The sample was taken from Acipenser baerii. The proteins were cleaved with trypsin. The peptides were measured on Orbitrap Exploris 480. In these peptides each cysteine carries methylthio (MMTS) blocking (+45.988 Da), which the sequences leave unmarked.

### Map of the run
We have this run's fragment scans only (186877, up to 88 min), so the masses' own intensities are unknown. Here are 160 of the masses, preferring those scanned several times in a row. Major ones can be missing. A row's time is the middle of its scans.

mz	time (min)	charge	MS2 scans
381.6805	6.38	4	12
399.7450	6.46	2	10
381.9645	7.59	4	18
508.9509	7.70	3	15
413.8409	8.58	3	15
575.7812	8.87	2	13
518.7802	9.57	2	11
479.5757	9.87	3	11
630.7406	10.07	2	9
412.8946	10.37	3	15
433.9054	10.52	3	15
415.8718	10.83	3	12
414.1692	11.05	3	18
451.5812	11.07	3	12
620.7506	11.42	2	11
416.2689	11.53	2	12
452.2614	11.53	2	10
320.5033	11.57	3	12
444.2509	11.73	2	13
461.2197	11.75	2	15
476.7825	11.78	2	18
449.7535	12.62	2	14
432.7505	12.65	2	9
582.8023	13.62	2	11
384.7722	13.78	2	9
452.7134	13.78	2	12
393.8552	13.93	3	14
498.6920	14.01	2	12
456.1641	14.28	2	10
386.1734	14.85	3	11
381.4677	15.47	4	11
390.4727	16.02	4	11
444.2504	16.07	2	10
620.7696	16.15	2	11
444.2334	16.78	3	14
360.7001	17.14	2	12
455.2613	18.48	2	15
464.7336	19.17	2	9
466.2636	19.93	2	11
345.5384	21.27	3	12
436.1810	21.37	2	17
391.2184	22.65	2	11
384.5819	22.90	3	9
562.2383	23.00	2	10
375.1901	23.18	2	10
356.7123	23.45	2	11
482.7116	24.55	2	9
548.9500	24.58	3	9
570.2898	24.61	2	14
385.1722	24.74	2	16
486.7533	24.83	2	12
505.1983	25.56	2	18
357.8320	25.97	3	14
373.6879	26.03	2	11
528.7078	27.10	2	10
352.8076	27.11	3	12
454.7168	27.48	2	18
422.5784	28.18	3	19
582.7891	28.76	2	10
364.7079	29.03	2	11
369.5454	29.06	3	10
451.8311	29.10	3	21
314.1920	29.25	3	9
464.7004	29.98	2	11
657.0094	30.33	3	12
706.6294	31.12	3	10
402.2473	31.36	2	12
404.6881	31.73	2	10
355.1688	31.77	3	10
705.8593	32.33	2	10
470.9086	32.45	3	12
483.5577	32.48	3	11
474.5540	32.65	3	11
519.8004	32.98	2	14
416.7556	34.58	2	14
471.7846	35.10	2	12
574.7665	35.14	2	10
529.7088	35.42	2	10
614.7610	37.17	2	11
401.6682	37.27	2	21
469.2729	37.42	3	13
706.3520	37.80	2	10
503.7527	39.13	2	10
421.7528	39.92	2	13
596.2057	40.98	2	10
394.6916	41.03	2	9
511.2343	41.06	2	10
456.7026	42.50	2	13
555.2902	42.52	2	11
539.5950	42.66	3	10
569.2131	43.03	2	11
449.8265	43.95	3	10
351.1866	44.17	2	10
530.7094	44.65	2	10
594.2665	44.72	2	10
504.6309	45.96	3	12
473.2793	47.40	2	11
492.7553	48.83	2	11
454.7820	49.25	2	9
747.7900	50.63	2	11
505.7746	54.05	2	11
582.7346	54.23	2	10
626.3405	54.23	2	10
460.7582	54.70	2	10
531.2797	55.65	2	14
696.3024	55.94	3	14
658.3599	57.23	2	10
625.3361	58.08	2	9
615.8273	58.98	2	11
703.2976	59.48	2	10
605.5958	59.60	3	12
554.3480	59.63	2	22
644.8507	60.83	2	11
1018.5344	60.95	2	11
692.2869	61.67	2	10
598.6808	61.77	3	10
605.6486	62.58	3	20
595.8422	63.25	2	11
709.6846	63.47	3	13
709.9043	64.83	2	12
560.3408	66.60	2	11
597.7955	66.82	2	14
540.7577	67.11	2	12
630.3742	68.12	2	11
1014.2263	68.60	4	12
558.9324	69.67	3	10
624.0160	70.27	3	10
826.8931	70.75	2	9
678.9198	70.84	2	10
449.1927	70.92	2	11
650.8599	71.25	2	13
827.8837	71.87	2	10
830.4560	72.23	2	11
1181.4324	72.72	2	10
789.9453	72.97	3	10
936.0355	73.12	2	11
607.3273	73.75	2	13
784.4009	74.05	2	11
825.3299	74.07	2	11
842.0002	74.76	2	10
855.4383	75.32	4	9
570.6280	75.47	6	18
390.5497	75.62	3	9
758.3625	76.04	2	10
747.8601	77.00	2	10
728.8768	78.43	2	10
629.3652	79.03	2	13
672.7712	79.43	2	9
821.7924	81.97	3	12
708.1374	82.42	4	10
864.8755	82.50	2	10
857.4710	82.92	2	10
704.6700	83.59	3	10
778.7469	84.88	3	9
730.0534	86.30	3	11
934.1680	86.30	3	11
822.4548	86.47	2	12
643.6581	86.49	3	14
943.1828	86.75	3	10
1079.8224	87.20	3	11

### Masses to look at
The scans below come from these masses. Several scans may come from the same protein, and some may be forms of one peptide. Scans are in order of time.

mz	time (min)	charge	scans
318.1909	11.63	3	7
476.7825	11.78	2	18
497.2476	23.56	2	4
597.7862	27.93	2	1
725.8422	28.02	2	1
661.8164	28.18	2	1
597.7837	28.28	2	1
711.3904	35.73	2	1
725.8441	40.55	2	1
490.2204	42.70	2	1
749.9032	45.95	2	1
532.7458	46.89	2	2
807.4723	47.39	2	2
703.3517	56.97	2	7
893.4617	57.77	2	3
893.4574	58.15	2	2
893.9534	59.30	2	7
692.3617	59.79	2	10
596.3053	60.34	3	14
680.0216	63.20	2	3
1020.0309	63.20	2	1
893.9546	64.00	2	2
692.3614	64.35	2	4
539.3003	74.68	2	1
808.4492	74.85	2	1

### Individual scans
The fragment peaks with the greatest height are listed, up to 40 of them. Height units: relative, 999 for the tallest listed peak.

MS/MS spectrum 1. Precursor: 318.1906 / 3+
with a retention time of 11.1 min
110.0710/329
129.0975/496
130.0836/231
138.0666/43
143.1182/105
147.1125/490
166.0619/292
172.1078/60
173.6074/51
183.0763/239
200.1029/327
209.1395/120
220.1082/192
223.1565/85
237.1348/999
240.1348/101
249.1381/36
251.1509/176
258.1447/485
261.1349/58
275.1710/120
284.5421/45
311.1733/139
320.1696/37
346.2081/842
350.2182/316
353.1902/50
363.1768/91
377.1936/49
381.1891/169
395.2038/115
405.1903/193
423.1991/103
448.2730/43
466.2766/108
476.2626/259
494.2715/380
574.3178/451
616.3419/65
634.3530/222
Fragment assignments:
ion	m/z
y1	147.11
y2	275.17
y3	346.21
y3 2+	173.61
b2	237.13
b3	350.22
b5	494.27
y2-NH3	258.14
b5-H2O	476.26
a2	209.14
a5	466.28
int(AQ-CO)	172.11
int(AQ)	200.10
int(HI-CO)	223.16
int(HI)	251.15
int(HISG)	395.20
H immonium	110.07
Assignment: VHISGIAQK (prob. 99%)

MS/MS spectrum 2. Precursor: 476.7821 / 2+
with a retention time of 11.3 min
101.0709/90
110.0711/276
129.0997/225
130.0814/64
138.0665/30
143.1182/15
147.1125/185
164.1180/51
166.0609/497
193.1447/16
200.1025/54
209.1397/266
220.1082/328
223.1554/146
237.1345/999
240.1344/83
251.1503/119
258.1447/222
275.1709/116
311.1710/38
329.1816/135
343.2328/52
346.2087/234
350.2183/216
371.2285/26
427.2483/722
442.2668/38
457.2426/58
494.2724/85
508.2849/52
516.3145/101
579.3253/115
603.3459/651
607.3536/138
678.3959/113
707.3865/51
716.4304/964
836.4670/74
Same neutral mass as scan 1, at another charge and at about the same time. The peaks in common include that scan's b2, b3, b5, y1, y2 and y3.
Fragment assignments:
ion	m/z
y1	147.11
y2	275.17
y3	346.21
y5	516.31
y6	603.35
y7	716.43
y8 2+	427.25
b2	237.13
b3	350.22
b5	494.27
b6	607.35
b7	678.40
y2-NH3	258.14
y3-NH3	329.18
y4-NH3	442.27
y8-NH3	836.47
a2	209.14
int(AQ)	200.10
int(HI-CO)	223.16
int(HI)	251.15
int(ISGI)	371.23
Q immonium	101.07
H immonium	110.07
Assignment: VHISGIAQK (prob. 99%)

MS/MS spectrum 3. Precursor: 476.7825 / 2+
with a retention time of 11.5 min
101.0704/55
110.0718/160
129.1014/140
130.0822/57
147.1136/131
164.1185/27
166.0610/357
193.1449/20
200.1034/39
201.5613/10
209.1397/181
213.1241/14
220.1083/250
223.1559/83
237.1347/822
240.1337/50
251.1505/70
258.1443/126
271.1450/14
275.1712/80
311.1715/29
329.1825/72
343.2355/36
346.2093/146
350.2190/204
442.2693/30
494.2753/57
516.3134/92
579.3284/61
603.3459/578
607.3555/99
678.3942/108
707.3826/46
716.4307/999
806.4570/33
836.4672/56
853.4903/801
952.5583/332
Same neutral mass as scan 1, at another charge and at about the same time. Shared peaks include scan 1's b2, b3, b5, y1, y2 and y3.
Fragment assignments:
ion	m/z
y1	147.11
y2	275.17
y3	346.21
y5	516.31
y6	603.35
y7	716.43
y8	853.49
b2	237.13
b3	350.22
b5	494.28
b6	607.36
b7	678.39
b8	806.46
y1-H2O	129.10
y2-NH3	258.14
y3-NH3	329.18
y4-NH3	442.27
y8-NH3	836.47
a2	209.14
p	952.56
int(AQ)	200.10
int(HI-CO)	223.16
int(HI)	251.15
Q immonium	101.07
H immonium	110.07
Assignment: VHISGIAQK (prob. 99%)

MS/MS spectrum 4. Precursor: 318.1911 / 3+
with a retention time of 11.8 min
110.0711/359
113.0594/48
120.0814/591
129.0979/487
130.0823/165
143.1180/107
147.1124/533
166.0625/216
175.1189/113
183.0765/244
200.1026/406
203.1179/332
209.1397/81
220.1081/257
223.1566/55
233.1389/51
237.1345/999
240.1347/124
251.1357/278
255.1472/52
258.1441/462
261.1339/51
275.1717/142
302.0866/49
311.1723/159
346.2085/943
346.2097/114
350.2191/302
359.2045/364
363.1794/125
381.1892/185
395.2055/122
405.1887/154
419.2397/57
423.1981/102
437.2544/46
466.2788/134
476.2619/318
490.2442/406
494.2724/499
The same neutral mass as scan 3, at another charge and at about the same time. The peaks in common include that scan's b2, b3, b5, y1, y2 and y3.
Fragment assignments:
ion	m/z
y1	147.11
y2	275.17
y3	346.21
b2	237.13
b3	350.22
b4	437.25
b5	494.27
y2-NH3	258.14
b4-H2O	419.24
b5-H2O	476.26
a2	209.14
a5	466.28
int(AQ)	200.10
int(HISG)	395.21
H immonium	110.07
Assignment: VHISGIAQK (prob. 99%)

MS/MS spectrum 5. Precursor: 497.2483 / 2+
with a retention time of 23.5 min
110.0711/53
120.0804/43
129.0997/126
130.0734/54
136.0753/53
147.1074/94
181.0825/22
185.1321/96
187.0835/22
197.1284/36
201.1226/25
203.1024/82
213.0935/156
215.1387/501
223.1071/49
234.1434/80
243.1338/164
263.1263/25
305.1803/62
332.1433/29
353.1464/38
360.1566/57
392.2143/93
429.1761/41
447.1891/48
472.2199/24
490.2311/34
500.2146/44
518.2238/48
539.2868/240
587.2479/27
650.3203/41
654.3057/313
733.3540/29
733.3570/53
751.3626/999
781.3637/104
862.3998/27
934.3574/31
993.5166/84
Fragment assignments:
ion	m/z
y2	234.14
y3	305.18
y4	392.21
y5	539.29
y6	654.31
y7	751.36
b2	243.13
y7-H2O	733.35
y8-H2O	862.40
a2	215.14
int(PDF)	360.16
int(PDFS)	447.19
int(PDFSA)	518.22
F immonium	120.08
Assignment: LEPDFSASK (prob. 99%)

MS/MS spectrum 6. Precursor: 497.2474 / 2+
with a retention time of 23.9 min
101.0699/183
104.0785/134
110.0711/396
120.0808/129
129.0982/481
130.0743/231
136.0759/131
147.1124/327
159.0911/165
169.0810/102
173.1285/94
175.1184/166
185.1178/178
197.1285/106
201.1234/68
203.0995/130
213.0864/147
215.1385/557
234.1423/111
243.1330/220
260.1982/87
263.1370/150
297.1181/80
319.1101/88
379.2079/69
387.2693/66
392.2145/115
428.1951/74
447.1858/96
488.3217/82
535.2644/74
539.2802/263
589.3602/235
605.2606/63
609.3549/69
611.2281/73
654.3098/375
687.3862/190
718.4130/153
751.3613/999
Same precursor as scan 5 and at about the same time. The peaks in common include that scan's b2, y2, y4, y5, y6 and y7.
Fragment assignments:
ion	m/z
y1	147.11
y2	234.14
y4	392.21
y5	539.28
y6	654.31
y7	751.36
b2	243.13
a2	215.14
int(PD)	213.09
int(PDFS)	447.19
F immonium	120.08
Assignment: LEPDFSASK (prob. 99%)

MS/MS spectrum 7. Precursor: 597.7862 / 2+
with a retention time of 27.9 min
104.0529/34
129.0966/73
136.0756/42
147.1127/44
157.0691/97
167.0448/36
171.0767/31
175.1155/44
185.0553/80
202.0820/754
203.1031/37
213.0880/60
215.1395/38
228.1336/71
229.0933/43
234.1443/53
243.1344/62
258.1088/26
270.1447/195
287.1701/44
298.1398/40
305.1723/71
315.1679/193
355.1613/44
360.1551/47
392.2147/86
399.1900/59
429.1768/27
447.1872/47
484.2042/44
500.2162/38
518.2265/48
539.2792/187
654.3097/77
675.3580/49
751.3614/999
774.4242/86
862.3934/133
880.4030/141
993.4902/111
Against scan 5, this peptide measures about 201.08 Da heavier. Shared peaks include scan 5's y2, y4, y5, y6 and y7.
Fragment assignments:
ion	m/z
y1	147.11
y2	234.14
y4	392.21
y5	539.28
y5 2+	270.14
y6	654.31
y7	751.36
y8	880.40
y9	993.49
b2	202.08
b3	315.17
y8-H2O	862.39
b2-NH3	185.06
b3-NH3	298.14
a3	287.17
int(PD)	213.09
int(LE-CO)	215.14
int(NL)	228.13
int(LE)	243.13
int(PDF)	360.16
int(PDFS)	447.19
int(PDFSA)	518.23
Assignment: SNLEPDFSASK (prob. 99%)

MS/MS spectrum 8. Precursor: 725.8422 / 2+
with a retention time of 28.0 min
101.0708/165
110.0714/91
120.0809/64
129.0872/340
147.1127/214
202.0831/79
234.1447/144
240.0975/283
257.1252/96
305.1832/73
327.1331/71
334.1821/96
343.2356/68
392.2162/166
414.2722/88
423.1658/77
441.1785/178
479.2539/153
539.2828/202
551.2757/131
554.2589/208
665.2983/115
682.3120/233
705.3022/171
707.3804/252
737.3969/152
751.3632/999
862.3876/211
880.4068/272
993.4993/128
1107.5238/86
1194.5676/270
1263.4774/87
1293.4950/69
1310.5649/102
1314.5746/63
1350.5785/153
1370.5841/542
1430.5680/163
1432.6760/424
Compared with scan 7, this peptide measures about 256.11 Da heavier. Shared peaks include that scan's y1, y2, y4, y5, y7, y8 and y9.
Fragment assignments:
ion	m/z
y1	147.11
y2	234.14
y3	305.18
y4	392.22
y5	539.28
y7	751.36
y8	880.41
y9	993.50
y10	1107.52
y11	1194.57
b2	257.13
y8-H2O	862.39
b2-NH3	240.10
b3-NH3	327.13
b4-NH3	441.18
b6-H2O	682.31
a1	101.07
int(SN)	202.08
F immonium	120.08
Assignment: QQSNLEPDFSASK (prob. 99%)

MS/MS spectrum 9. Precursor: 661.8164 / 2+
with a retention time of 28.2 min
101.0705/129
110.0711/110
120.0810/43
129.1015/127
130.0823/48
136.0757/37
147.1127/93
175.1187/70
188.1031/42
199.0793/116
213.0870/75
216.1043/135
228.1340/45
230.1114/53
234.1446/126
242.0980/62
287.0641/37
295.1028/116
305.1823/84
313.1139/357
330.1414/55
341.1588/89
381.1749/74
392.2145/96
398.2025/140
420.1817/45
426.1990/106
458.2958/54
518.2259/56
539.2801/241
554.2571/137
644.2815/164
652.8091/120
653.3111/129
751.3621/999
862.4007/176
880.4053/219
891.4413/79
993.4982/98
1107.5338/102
Against scan 8, this peptide measures about 128.05 Da lighter. The peaks in common include scan 8's y2, y3, y4, y5, y7, y8, y9 and y10.
Fragment assignments:
ion	m/z
y1	147.11
y2	234.14
y3	305.18
y4	392.21
y5	539.28
y7	751.36
y8	880.41
y9	993.50
y10	1107.53
b3	330.14
y1-H2O	129.10
y8-H2O	862.40
b3-NH3	313.11
b4-NH3	426.20
b5-H2O	554.26
a1	101.07
a2	188.10
p-H2O 2+	652.81
int(PD)	213.09
int(NL)	228.13
int(PDFSA)	518.23
F immonium	120.08
p-H2O 2+ M+1	653.31
Assignment: QSNLEPDFSASK (prob. 99%)

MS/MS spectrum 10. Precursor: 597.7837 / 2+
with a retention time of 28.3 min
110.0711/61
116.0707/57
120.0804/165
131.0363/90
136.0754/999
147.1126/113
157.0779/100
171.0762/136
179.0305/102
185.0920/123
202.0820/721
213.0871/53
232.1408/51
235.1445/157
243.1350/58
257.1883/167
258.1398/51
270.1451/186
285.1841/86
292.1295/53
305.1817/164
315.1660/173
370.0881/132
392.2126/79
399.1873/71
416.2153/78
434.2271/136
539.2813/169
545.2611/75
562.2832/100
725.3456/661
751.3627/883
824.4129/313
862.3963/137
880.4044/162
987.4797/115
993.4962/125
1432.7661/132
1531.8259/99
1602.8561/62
Same precursor as scan 7 and at about the same time. Recurring here: scan 7's b3, y1, y4, y5, y5 2+, y7, y8 and y9.
Fragment assignments:
ion	m/z
y1	147.11
y3	305.18
y4	392.21
y5	539.28
y5 2+	270.15
y7	751.36
y8	880.40
y9	993.50
b2	202.08
b3	315.17
y8-H2O	862.40
y10-H2O 2+	545.26
int(PD-CO)	185.09
int(PD)	213.09
int(LE)	243.14
F immonium	120.08
Assignment: SNLEPDFSASK (prob. 99%)

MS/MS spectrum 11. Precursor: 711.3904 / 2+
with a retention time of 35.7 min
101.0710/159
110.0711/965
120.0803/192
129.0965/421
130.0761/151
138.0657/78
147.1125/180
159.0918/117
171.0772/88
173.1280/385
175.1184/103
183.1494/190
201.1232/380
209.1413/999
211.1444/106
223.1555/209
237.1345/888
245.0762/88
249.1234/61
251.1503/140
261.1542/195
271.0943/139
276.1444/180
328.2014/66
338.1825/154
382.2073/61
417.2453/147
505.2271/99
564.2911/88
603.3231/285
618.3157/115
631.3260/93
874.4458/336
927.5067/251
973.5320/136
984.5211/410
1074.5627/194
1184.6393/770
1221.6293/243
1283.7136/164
Fragment assignments:
ion	m/z
y1	147.11
y2	261.15
y4	417.25
y5	603.32
y9	927.51
y10	984.52
y12	1184.64
y13	1283.71
b2	237.13
b3	338.18
a2	209.14
int(VT-CO)	173.13
int(VT)	201.12
H immonium	110.07
W immonium	159.09
Assignment: HVTVGPAGVWGVNK picked at isotope +1 (prob. 99%)

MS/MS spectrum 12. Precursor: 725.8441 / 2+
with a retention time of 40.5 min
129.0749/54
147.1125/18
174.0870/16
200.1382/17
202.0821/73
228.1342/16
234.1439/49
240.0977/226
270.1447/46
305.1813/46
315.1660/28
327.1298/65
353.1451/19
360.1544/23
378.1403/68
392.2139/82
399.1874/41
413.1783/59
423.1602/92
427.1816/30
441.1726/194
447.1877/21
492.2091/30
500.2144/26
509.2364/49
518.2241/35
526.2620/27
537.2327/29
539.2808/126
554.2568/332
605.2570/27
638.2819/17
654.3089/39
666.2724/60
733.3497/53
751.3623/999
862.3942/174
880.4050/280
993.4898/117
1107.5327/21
Same precursor as scan 8, but 13 min later. Shared peaks include that scan's y2, y3, y4, y5, y7, y8, y9 and y10.
Fragment assignments:
ion	m/z
y1	147.11
y2	234.14
y3	305.18
y4	392.21
y5	539.28
y6	654.31
y7	751.36
y8	880.41
y9	993.49
y10	1107.53
y7-H2O	733.35
y8-H2O	862.39
b2-NH3	240.10
b3-NH3	327.13
b4-NH3	441.17
b5-NH3	554.26
int(SN-CO)	174.09
int(NL-CO)	200.14
int(SN)	202.08
int(NL)	228.13
int(SNL)	315.17
int(PDF)	360.15
int(PDFS)	447.19
int(PDFSA)	518.22
int(PDFSAS)	605.26
Assignment: QQSNLEPDFSASK (prob. 99%)

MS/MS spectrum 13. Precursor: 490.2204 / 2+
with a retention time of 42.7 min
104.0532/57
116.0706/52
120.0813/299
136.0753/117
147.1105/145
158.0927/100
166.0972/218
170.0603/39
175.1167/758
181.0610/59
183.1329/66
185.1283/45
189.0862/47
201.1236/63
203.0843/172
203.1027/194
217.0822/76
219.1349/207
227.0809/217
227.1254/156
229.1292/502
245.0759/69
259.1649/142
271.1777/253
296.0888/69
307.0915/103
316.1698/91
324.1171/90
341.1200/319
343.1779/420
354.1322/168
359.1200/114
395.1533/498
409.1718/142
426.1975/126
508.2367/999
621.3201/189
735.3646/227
Fragment assignments:
ion	m/z
y1	175.12
y2	324.12
y3	395.15
y4	508.24
y5	621.32
y6	735.36
b2	245.08
b3	359.12
y1-NH3	158.09
y2-NH3	307.09
a2	217.08
int(LA)	185.13
Assignment: EDNILACR (prob. 99%)

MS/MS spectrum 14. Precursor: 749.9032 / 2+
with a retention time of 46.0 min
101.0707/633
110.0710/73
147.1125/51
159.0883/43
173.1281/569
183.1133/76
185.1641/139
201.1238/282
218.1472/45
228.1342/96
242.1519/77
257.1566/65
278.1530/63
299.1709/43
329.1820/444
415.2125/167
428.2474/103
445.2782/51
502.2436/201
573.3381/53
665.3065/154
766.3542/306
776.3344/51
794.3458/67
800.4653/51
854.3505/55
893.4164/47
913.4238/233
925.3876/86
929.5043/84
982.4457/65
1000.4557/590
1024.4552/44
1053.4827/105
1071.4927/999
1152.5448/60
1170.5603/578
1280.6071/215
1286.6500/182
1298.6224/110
Fragment assignments:
ion	m/z
y1	147.11
y4	445.28
y5	573.34
y7	800.47
y8	929.50
y12	1286.65
y4-NH3	428.25
a2	185.16
Q immonium	101.07
Assignment: LVGGGWEQVQGQLK (prob. 90%)

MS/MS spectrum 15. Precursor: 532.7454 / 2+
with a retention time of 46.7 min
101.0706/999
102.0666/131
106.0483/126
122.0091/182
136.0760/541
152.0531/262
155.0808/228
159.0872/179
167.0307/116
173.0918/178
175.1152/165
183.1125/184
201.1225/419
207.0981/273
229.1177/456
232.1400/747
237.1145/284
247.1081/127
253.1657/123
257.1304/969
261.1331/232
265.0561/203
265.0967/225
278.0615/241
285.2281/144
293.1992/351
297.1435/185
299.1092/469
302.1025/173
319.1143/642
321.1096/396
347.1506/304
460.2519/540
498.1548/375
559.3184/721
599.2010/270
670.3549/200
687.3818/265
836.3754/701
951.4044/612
Fragment assignments:
ion	m/z
y2	232.14
y4	460.25
y5	559.32
y6	687.38
y7	836.38
y8	951.40
b2	229.12
y6-NH3	670.35
a2	201.12
Q immonium	101.07
Assignment: LDCQVIDGR (prob. 99%)

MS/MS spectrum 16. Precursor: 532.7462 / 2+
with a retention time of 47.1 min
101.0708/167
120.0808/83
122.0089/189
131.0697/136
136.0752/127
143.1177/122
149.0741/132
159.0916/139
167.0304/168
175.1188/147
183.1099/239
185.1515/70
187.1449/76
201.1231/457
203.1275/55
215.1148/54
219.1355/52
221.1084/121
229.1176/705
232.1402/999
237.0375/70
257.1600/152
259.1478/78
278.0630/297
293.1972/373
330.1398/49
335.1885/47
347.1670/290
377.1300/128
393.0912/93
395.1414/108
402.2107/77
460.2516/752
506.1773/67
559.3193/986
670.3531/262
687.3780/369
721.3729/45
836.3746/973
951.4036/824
The same precursor as scan 15 and at about the same time. Shared peaks include that scan's b2, y2, y4, y5, y6, y7 and y8.
Fragment assignments:
ion	m/z
y1	175.12
y2	232.14
y3	347.17
y4	460.25
y5	559.32
y6	687.38
y7	836.37
y8	951.40
b2	229.12
b4	506.18
y2-NH3	215.11
y3-NH3	330.14
y6-NH3	670.35
y6-H2O 2+	335.19
a2	201.12
int(CQ)	278.06
int(CQV)	377.13
int(DCQ)	393.09
Q immonium	101.07
Assignment: LDCQVIDGR (prob. 99%)

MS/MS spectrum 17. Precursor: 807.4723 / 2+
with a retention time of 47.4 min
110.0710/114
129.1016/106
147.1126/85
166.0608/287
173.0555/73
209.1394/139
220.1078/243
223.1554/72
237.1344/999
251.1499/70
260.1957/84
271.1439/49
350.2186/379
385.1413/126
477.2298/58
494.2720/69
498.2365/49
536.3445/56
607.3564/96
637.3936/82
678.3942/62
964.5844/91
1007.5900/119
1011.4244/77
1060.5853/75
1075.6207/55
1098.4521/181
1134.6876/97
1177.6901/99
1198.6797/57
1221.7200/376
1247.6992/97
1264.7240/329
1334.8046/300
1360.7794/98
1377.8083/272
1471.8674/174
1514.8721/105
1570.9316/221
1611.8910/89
Against scan 4, this peptide measures about 661.38 Da heavier. The peaks in common include scan 4's b2, b3, b5 and y1. Shifted by that mass: that scan's y3 to 1007.59 (y8 here).
Fragment assignments:
ion	m/z
y1	147.11
y2	260.20
y4	536.34
y5	637.39
y8	1007.59
y10	1177.69
y11	1264.72
y12	1377.81
y13	1514.87
b2	237.13
b3	350.22
b5	494.27
b6	607.36
b7	678.39
y1-H2O	129.10
y11-NH3	1247.70
y12-NH3	1360.78
b10-H2O	1060.59
a2	209.14
int(HI-CO)	223.16
int(HI)	251.15
H immonium	110.07
Assignment: VHISGIAQK[+43.0058]TYLLK (prob. 85%)

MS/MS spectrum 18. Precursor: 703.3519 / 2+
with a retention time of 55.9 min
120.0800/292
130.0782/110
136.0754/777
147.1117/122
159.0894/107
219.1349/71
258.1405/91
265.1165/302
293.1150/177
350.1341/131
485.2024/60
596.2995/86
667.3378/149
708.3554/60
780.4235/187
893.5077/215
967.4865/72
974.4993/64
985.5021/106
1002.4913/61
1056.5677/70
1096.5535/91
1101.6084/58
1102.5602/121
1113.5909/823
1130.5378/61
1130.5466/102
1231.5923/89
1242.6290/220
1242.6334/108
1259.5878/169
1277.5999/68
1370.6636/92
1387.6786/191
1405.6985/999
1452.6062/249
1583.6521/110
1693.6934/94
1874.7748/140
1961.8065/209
Fragment assignments: none made
Assignment: none found

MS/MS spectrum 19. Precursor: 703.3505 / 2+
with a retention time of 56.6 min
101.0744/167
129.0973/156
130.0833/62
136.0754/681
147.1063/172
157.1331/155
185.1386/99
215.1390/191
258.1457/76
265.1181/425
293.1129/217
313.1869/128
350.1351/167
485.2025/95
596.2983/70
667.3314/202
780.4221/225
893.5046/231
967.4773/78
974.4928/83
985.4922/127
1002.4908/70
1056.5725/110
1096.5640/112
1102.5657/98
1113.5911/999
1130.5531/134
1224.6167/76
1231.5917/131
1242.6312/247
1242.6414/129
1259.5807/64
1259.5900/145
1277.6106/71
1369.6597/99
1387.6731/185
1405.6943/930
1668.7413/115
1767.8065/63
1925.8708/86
Fragment assignments: none made
Assignment: none found

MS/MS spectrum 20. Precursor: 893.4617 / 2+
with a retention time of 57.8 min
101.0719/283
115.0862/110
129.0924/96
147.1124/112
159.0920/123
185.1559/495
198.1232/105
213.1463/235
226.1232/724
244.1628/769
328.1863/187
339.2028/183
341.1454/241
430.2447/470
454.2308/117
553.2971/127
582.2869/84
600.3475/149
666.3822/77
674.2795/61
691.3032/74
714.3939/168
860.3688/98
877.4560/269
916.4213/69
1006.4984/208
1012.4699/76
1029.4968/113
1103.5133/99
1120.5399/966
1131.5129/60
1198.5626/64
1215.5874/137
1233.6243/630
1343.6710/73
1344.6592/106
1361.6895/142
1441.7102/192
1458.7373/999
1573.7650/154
Fragment assignments:
ion	m/z
y1	147.11
y2	244.16
y3	430.24
y5	600.35
y6	714.39
y7	877.46
y8	1006.50
y9	1120.54
y10	1233.62
y11	1361.69
y12	1458.74
y13	1573.77
b3	328.19
b5	553.30
b6	666.38
y9-NH3	1103.51
y11-H2O	1343.67
y11-NH3	1344.66
y12-NH3	1441.71
int(PQI)	339.20
int(DPQ)	341.15
int(DPQI)	454.23
int(PQINE)	582.29
Q immonium	101.07
W immonium	159.09
Assignment: IVDPQINEYNGIWPK (prob. 99%)

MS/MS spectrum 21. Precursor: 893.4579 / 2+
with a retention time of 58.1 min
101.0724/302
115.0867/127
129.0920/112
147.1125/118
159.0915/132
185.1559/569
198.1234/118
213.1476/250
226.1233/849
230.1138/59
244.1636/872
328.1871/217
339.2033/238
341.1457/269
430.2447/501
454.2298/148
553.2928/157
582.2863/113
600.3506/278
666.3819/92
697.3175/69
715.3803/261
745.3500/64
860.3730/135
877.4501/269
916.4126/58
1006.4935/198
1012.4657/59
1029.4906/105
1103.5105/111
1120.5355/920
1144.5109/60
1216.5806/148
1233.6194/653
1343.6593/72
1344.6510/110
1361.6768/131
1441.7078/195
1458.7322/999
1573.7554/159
Same precursor as scan 20 and at about the same time. The peaks in common include scan 20's y5, y7, y8, y9, y10, y11, y12 and y13.
Fragment assignments:
ion	m/z
y1	147.11
y2	244.16
y3	430.24
y5	600.35
y7	877.45
y8	1006.49
y9	1120.54
y10	1233.62
y11	1361.68
y12	1458.73
y13	1573.76
b3	328.19
b5	553.29
b6	666.38
y9-NH3	1103.51
y10-NH3	1216.58
y11-H2O	1343.66
y11-NH3	1344.65
y12-NH3	1441.71
int(PQI)	339.20
int(DPQ)	341.15
int(DPQI)	454.23
int(PQINE)	582.29
int(PQINEY)	745.35
W immonium	159.09
Assignment: IVDPQINEYNGIWPK (prob. 99%)

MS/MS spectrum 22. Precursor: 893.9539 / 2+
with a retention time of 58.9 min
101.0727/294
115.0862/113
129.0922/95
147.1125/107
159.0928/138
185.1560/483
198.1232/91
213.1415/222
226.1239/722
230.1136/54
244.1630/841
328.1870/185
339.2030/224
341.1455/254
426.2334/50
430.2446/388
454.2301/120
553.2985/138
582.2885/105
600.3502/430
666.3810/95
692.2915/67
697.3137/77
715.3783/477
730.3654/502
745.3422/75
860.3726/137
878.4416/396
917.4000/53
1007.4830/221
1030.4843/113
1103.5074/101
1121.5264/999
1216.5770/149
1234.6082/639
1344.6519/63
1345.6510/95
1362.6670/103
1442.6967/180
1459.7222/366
Relative to scan 20, the neutral mass is about 0.98 Da heavier. Recurring here: that scan's b3, b5, b6, y1, y2, y3 and y5. Shifted by that mass: that scan's y6 to 715.38, y7 to 878.44, y8 to 1007.48, y9 to 1121.53, y10 to 1234.61.
Fragment assignments:
ion	m/z
y1	147.11
y2	244.16
y3	430.24
y5	600.35
y6	715.38
y7	878.44
y8	1007.48
y9	1121.53
y10	1234.61
y11	1362.67
y12	1459.72
y12 2+	730.37
b3	328.19
b5	553.30
b6	666.38
y9-H2O	1103.51
y11-H2O	1344.65
y11-NH3	1345.65
y12-NH3	1442.70
int(PQI)	339.20
int(DPQ)	341.15
int(DPQI)	454.23
int(PQINE)	582.29
W immonium	159.09
Assignment: IVDPQINEYN[+0.9840]GIWPK (prob. 99%)

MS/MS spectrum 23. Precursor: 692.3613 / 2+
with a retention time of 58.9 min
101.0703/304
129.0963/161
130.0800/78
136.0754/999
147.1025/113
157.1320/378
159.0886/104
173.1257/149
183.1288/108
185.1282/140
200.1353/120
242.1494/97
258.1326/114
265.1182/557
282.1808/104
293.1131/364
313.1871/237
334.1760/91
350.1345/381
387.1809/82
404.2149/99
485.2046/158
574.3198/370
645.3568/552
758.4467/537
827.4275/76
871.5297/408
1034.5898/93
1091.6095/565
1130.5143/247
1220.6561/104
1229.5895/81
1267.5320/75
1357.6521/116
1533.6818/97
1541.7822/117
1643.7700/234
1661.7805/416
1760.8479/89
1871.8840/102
Fragment assignments:
ion	m/z
y3	404.21
y5	574.32
y6	645.36
y7	758.45
y8	871.53
y9	1034.59
y10	1091.61
y11	1220.66
b2	293.11
b3	350.13
a2	265.12
int(LA-CO)	157.13
int(LA)	185.13
int(LQ)	242.15
int(GYL)	334.18
Q immonium	101.07
Y immonium	136.08
Assignment: YEGYLLAGLQEK (prob. 99%)

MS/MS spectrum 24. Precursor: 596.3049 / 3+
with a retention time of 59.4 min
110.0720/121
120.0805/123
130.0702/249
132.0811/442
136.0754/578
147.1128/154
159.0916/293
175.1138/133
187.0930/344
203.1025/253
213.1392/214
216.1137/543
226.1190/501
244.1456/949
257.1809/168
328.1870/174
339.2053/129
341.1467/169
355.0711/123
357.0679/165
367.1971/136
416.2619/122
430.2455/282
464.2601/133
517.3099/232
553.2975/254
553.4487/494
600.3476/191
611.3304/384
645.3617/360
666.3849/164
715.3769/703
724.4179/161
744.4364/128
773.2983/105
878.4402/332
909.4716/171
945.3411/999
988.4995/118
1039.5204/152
The same neutral mass as scan 22, in a different charge state. Shared peaks include scan 22's b3, b5, b6, y1, y3, y5, y6 and y7.
Fragment assignments:
ion	m/z
y1	147.11
y3	430.25
y5	600.35
y6	715.38
y7	878.44
b3	328.19
b5	553.30
b6	666.38
b8	909.47
int(PQI)	339.21
int(DPQ)	341.15
Y immonium	136.08
W immonium	159.09
Assignment: IVDPQINEYN[+0.9840]GIWPK (prob. 90%)

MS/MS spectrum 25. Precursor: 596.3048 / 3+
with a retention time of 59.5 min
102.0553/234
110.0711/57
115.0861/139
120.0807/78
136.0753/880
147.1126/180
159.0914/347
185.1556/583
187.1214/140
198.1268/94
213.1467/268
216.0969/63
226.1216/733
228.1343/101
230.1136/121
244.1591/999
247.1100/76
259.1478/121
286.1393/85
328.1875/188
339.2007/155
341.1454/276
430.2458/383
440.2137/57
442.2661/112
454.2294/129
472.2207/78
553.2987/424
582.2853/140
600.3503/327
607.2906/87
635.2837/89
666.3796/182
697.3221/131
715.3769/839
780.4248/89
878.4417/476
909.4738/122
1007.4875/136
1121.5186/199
The same precursor as scan 24 and at about the same time. Shared peaks include scan 24's b5, b6, b8, y1, y3, y5, y6 and y7.
Fragment assignments:
ion	m/z
y1	147.11
y3	430.25
y5	600.35
y6	715.38
y7	878.44
y8	1007.49
y9	1121.52
b3	328.19
b5	553.30
b6	666.38
b7	780.42
b8	909.47
int(IN)	228.13
int(N[+0.9840]GI)	286.14
int(PQI)	339.20
int(DPQ)	341.15
int(VDPQ)	440.21
int(DPQI)	454.23
int(N[+0.9840]GIW)	472.22
int(PQINE)	582.29
E immonium	102.06
Y immonium	136.08
W immonium	159.09
Assignment: IVDPQINEYN[+0.9840]GIWPK (prob. 99%)

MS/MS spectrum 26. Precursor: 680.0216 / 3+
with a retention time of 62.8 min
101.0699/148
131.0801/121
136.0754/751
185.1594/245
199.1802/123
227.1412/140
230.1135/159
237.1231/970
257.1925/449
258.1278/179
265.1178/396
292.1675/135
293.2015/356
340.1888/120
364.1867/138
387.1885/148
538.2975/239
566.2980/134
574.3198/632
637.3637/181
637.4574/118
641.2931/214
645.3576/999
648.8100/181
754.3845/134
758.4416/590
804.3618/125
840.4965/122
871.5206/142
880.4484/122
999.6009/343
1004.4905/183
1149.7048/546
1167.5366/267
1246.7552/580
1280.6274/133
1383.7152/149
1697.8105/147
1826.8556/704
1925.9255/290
Relative to scan 23, this peptide measures about 654.33 Da heavier. The peaks in common include scan 23's y5, y6, y7 and y8.
Fragment assignments:
ion	m/z
y5	574.32
y6	645.36
y7	758.44
y8	871.52
y12	1383.72
b2	265.12
b3	364.19
b9	1167.54
b10	1280.63
y3-NH3	387.19
a2	237.12
int(YK)	292.17
Q immonium	101.07
Y immonium	136.08
Assignment: TYVYKYEGYLLAGLQEK (prob. 99%)

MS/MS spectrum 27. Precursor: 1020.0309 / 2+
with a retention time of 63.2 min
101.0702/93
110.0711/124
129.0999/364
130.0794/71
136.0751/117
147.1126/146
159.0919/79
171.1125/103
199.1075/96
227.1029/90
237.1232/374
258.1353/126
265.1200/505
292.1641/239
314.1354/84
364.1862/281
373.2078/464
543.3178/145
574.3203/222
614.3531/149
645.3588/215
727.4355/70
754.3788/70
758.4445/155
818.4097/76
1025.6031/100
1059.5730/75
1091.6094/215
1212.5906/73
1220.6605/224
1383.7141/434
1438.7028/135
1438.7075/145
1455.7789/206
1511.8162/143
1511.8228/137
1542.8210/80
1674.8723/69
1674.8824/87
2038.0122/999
Fragment assignments:
ion	m/z
y1	147.11
y5	574.32
y6	645.36
y7	758.44
y10	1091.61
y11	1220.66
y12	1383.71
y13	1511.82
y14	1674.87
b2	265.12
b3	364.19
b6	818.41
a2	237.12
int(GL)	171.11
int(YK)	292.16
Q immonium	101.07
Y immonium	136.08
Assignment: TYVYKYEGYLLAGLQEK picked at isotope +1 (prob. 99%)

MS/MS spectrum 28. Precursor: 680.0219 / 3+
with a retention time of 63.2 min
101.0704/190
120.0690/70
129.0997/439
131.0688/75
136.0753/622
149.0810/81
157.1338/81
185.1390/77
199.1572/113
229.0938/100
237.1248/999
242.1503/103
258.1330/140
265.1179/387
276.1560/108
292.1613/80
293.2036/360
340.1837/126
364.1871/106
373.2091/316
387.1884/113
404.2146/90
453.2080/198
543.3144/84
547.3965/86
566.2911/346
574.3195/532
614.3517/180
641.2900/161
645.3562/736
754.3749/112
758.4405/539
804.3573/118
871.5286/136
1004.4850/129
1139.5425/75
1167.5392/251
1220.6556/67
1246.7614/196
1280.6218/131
The same precursor as scan 26 and at about the same time. Shared peaks include that scan's b2, b3, b9, b10, y5, y6, y7 and y8.
Fragment assignments:
ion	m/z
y2	276.16
y3	404.21
y5	574.32
y6	645.36
y7	758.44
y8	871.53
y11	1220.66
b2	265.12
b3	364.19
b9	1167.54
b10	1280.62
y3-NH3	387.19
a2	237.12
a9	1139.54
int(LQ)	242.15
Q immonium	101.07
Y immonium	136.08
Assignment: TYVYKYEGYLLAGLQEK (prob. 99%)

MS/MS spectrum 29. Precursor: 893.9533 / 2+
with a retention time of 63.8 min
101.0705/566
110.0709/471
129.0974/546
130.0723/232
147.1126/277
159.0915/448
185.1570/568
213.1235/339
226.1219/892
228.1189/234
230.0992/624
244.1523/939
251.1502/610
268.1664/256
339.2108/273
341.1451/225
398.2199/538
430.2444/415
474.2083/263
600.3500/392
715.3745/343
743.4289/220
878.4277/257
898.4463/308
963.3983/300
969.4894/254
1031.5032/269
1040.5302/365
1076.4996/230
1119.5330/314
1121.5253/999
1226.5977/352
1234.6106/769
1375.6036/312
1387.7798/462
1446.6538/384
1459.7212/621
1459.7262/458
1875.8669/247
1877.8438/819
The same neutral mass as scan 25, at another charge, but 4 min later. Recurring here: that scan's y1, y3, y5, y6 and y9.
Fragment assignments:
ion	m/z
y1	147.11
y3	430.24
y5	600.35
y6	715.37
y9	1121.53
y10	1234.61
y12	1459.72
int(DPQ)	341.15
Q immonium	101.07
W immonium	159.09
Assignment: IVDPQINEYN[+0.9840]GIWPK (prob. 99%)

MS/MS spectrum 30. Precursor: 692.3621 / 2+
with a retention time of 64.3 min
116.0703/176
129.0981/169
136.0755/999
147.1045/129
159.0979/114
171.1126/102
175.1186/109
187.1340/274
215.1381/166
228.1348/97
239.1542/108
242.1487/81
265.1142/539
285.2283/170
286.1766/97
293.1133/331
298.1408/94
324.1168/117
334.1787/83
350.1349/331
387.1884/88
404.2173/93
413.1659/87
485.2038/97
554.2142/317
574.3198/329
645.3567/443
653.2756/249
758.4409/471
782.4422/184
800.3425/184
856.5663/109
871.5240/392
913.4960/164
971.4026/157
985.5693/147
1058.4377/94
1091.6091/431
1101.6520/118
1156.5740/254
The same precursor as scan 23, but 5 min later. Shared peaks include scan 23's b2, b3, y3, y5, y6, y7, y8 and y10.
Fragment assignments:
ion	m/z
y3	404.22
y5	574.32
y6	645.36
y7	758.44
y8	871.52
y10	1091.61
b2	293.11
b3	350.13
y3-NH3	387.19
int(GL)	171.11
int(LQ)	242.15
int(GYL)	334.18
Y immonium	136.08
Assignment: YEGYLLAGLQEK (prob. 99%)

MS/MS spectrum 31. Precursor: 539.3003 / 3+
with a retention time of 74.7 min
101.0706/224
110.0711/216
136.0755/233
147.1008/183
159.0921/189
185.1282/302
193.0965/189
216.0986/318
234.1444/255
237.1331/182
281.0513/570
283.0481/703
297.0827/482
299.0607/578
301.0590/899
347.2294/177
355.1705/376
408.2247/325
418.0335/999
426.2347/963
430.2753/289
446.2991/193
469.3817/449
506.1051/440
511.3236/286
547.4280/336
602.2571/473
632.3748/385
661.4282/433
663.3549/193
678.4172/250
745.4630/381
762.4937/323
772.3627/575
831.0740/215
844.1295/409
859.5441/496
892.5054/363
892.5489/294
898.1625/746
Fragment assignments:
ion	m/z
y2	234.14
y3	347.23
y4	446.30
y5	632.37
y6	745.46
b2	237.13
b5	602.26
b7	772.36
H immonium	110.07
Y immonium	136.08
W immonium	159.09
Assignment: HVSYDLGVLWVISK (prob. 99%)

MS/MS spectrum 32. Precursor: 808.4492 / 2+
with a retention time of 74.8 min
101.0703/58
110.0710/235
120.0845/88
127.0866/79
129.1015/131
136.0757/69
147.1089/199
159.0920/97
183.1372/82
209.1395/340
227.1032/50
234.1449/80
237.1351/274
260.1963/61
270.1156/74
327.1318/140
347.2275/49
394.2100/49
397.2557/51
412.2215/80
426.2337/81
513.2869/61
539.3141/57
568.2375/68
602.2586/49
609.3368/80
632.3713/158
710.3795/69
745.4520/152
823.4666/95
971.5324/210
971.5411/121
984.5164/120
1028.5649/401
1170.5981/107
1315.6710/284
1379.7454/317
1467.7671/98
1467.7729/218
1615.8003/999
The same neutral mass as scan 31, in a different charge state and at about the same time. Shared peaks include scan 31's b2, b5, y2, y3, y5 and y6.
Fragment assignments:
ion	m/z
y2	234.14
y3	347.23
y5	632.37
y6	745.45
y12	1379.75
b2	237.14
b5	602.26
b9	984.52
b10	1170.60
y1-H2O	129.10
a2	209.14
H immonium	110.07
Y immonium	136.08
W immonium	159.09
Assignment: HVSYDLGVLWVISK (prob. 99%)

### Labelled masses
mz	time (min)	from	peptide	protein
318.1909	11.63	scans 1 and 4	VHISGIAQK	Vitellogenin (A0A662YPP2)
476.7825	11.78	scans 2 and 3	VHISGIAQK	Vitellogenin (A0A662YPP2)
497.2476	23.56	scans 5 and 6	LEPDFSASK	Vitellogenin (A0A662YPP2)
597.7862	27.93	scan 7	SNLEPDFSASK	Vitellogenin (A0A662YPP2)
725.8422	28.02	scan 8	QQSNLEPDFSASK	Vitellogenin (A0A662YPP2)
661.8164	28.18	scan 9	QSNLEPDFSASK	Vitellogenin (A0A662YPP2)
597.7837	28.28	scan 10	SNLEPDFSASK	Vitellogenin (A0A662YPP2)
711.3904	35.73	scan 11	HVTVGPAGVWGVNK picked at isotope +1	Fish-egg lectin-like isoform X2 (A0AAD8CRQ7)
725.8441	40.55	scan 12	QQSNLEPDFSASK	Vitellogenin (A0A662YPP2)
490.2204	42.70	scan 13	EDNILACR	Fish-egg lectin-like isoform X2 (A0AAD8CRQ7)
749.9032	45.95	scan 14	LVGGGWEQVQGQLK	Fish-egg lectin-like isoform X2 (A0AAD8CRQ7)
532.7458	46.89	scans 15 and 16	LDCQVIDGR	Fish-egg lectin-like isoform X2 (A0AAD8CRQ7)
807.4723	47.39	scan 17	VHISGIAQK[+43.0058]TYLLK	Vitellogenin (A0A662YPP2)
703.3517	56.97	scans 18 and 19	unassigned	-
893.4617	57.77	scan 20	IVDPQINEYNGIWPK	Vitellogenin (A0A662YPP2)
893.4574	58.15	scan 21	IVDPQINEYNGIWPK	Vitellogenin (A0A662YPP2)
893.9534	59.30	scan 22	IVDPQINEYN[+0.9840]GIWPK	Vitellogenin (A0A662YPP2)
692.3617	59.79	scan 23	YEGYLLAGLQEK	Vitellogenin (A0A662YPP2)
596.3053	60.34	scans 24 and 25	IVDPQINEYN[+0.9840]GIWPK	Vitellogenin (A0A662YPP2)
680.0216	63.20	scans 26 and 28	TYVYKYEGYLLAGLQEK	Vitellogenin (A0A662YPP2)
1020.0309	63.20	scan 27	TYVYKYEGYLLAGLQEK picked at isotope +1	Vitellogenin (A0A662YPP2)
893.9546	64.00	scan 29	IVDPQINEYN[+0.9840]GIWPK	Vitellogenin (A0A662YPP2)
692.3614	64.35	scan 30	YEGYLLAGLQEK	Vitellogenin (A0A662YPP2)
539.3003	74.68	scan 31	HVSYDLGVLWVISK	Fish-egg lectin-like isoform X2 (A0AAD8CRQ7)
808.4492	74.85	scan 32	HVSYDLGVLWVISK	Fish-egg lectin-like isoform X2 (A0AAD8CRQ7)

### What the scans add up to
- Scans 1, 2, 3, 4, 5, 6, 7, 8, 9, 10, 12, 17, 20, 21, 22, 23, 24, 25, 26, 27, 28, 29 and 30: 9 peptides of Vitellogenin (EOD39_12989, A0A662YPP2, Acipenser ruthenus). These scans cover residues 12-41 and 54-82 of its 1635 residues.
- Scans 11, 13, 14, 15, 16, 31 and 32: 5 peptides of Fish-egg lectin-like isoform X2 (AOXY_G27236, A0AAD8CRQ7, Acipenser oxyrinchus). These scans cover residues 18-26, 63-76, 83-96 and 232-253 of its 253 residues.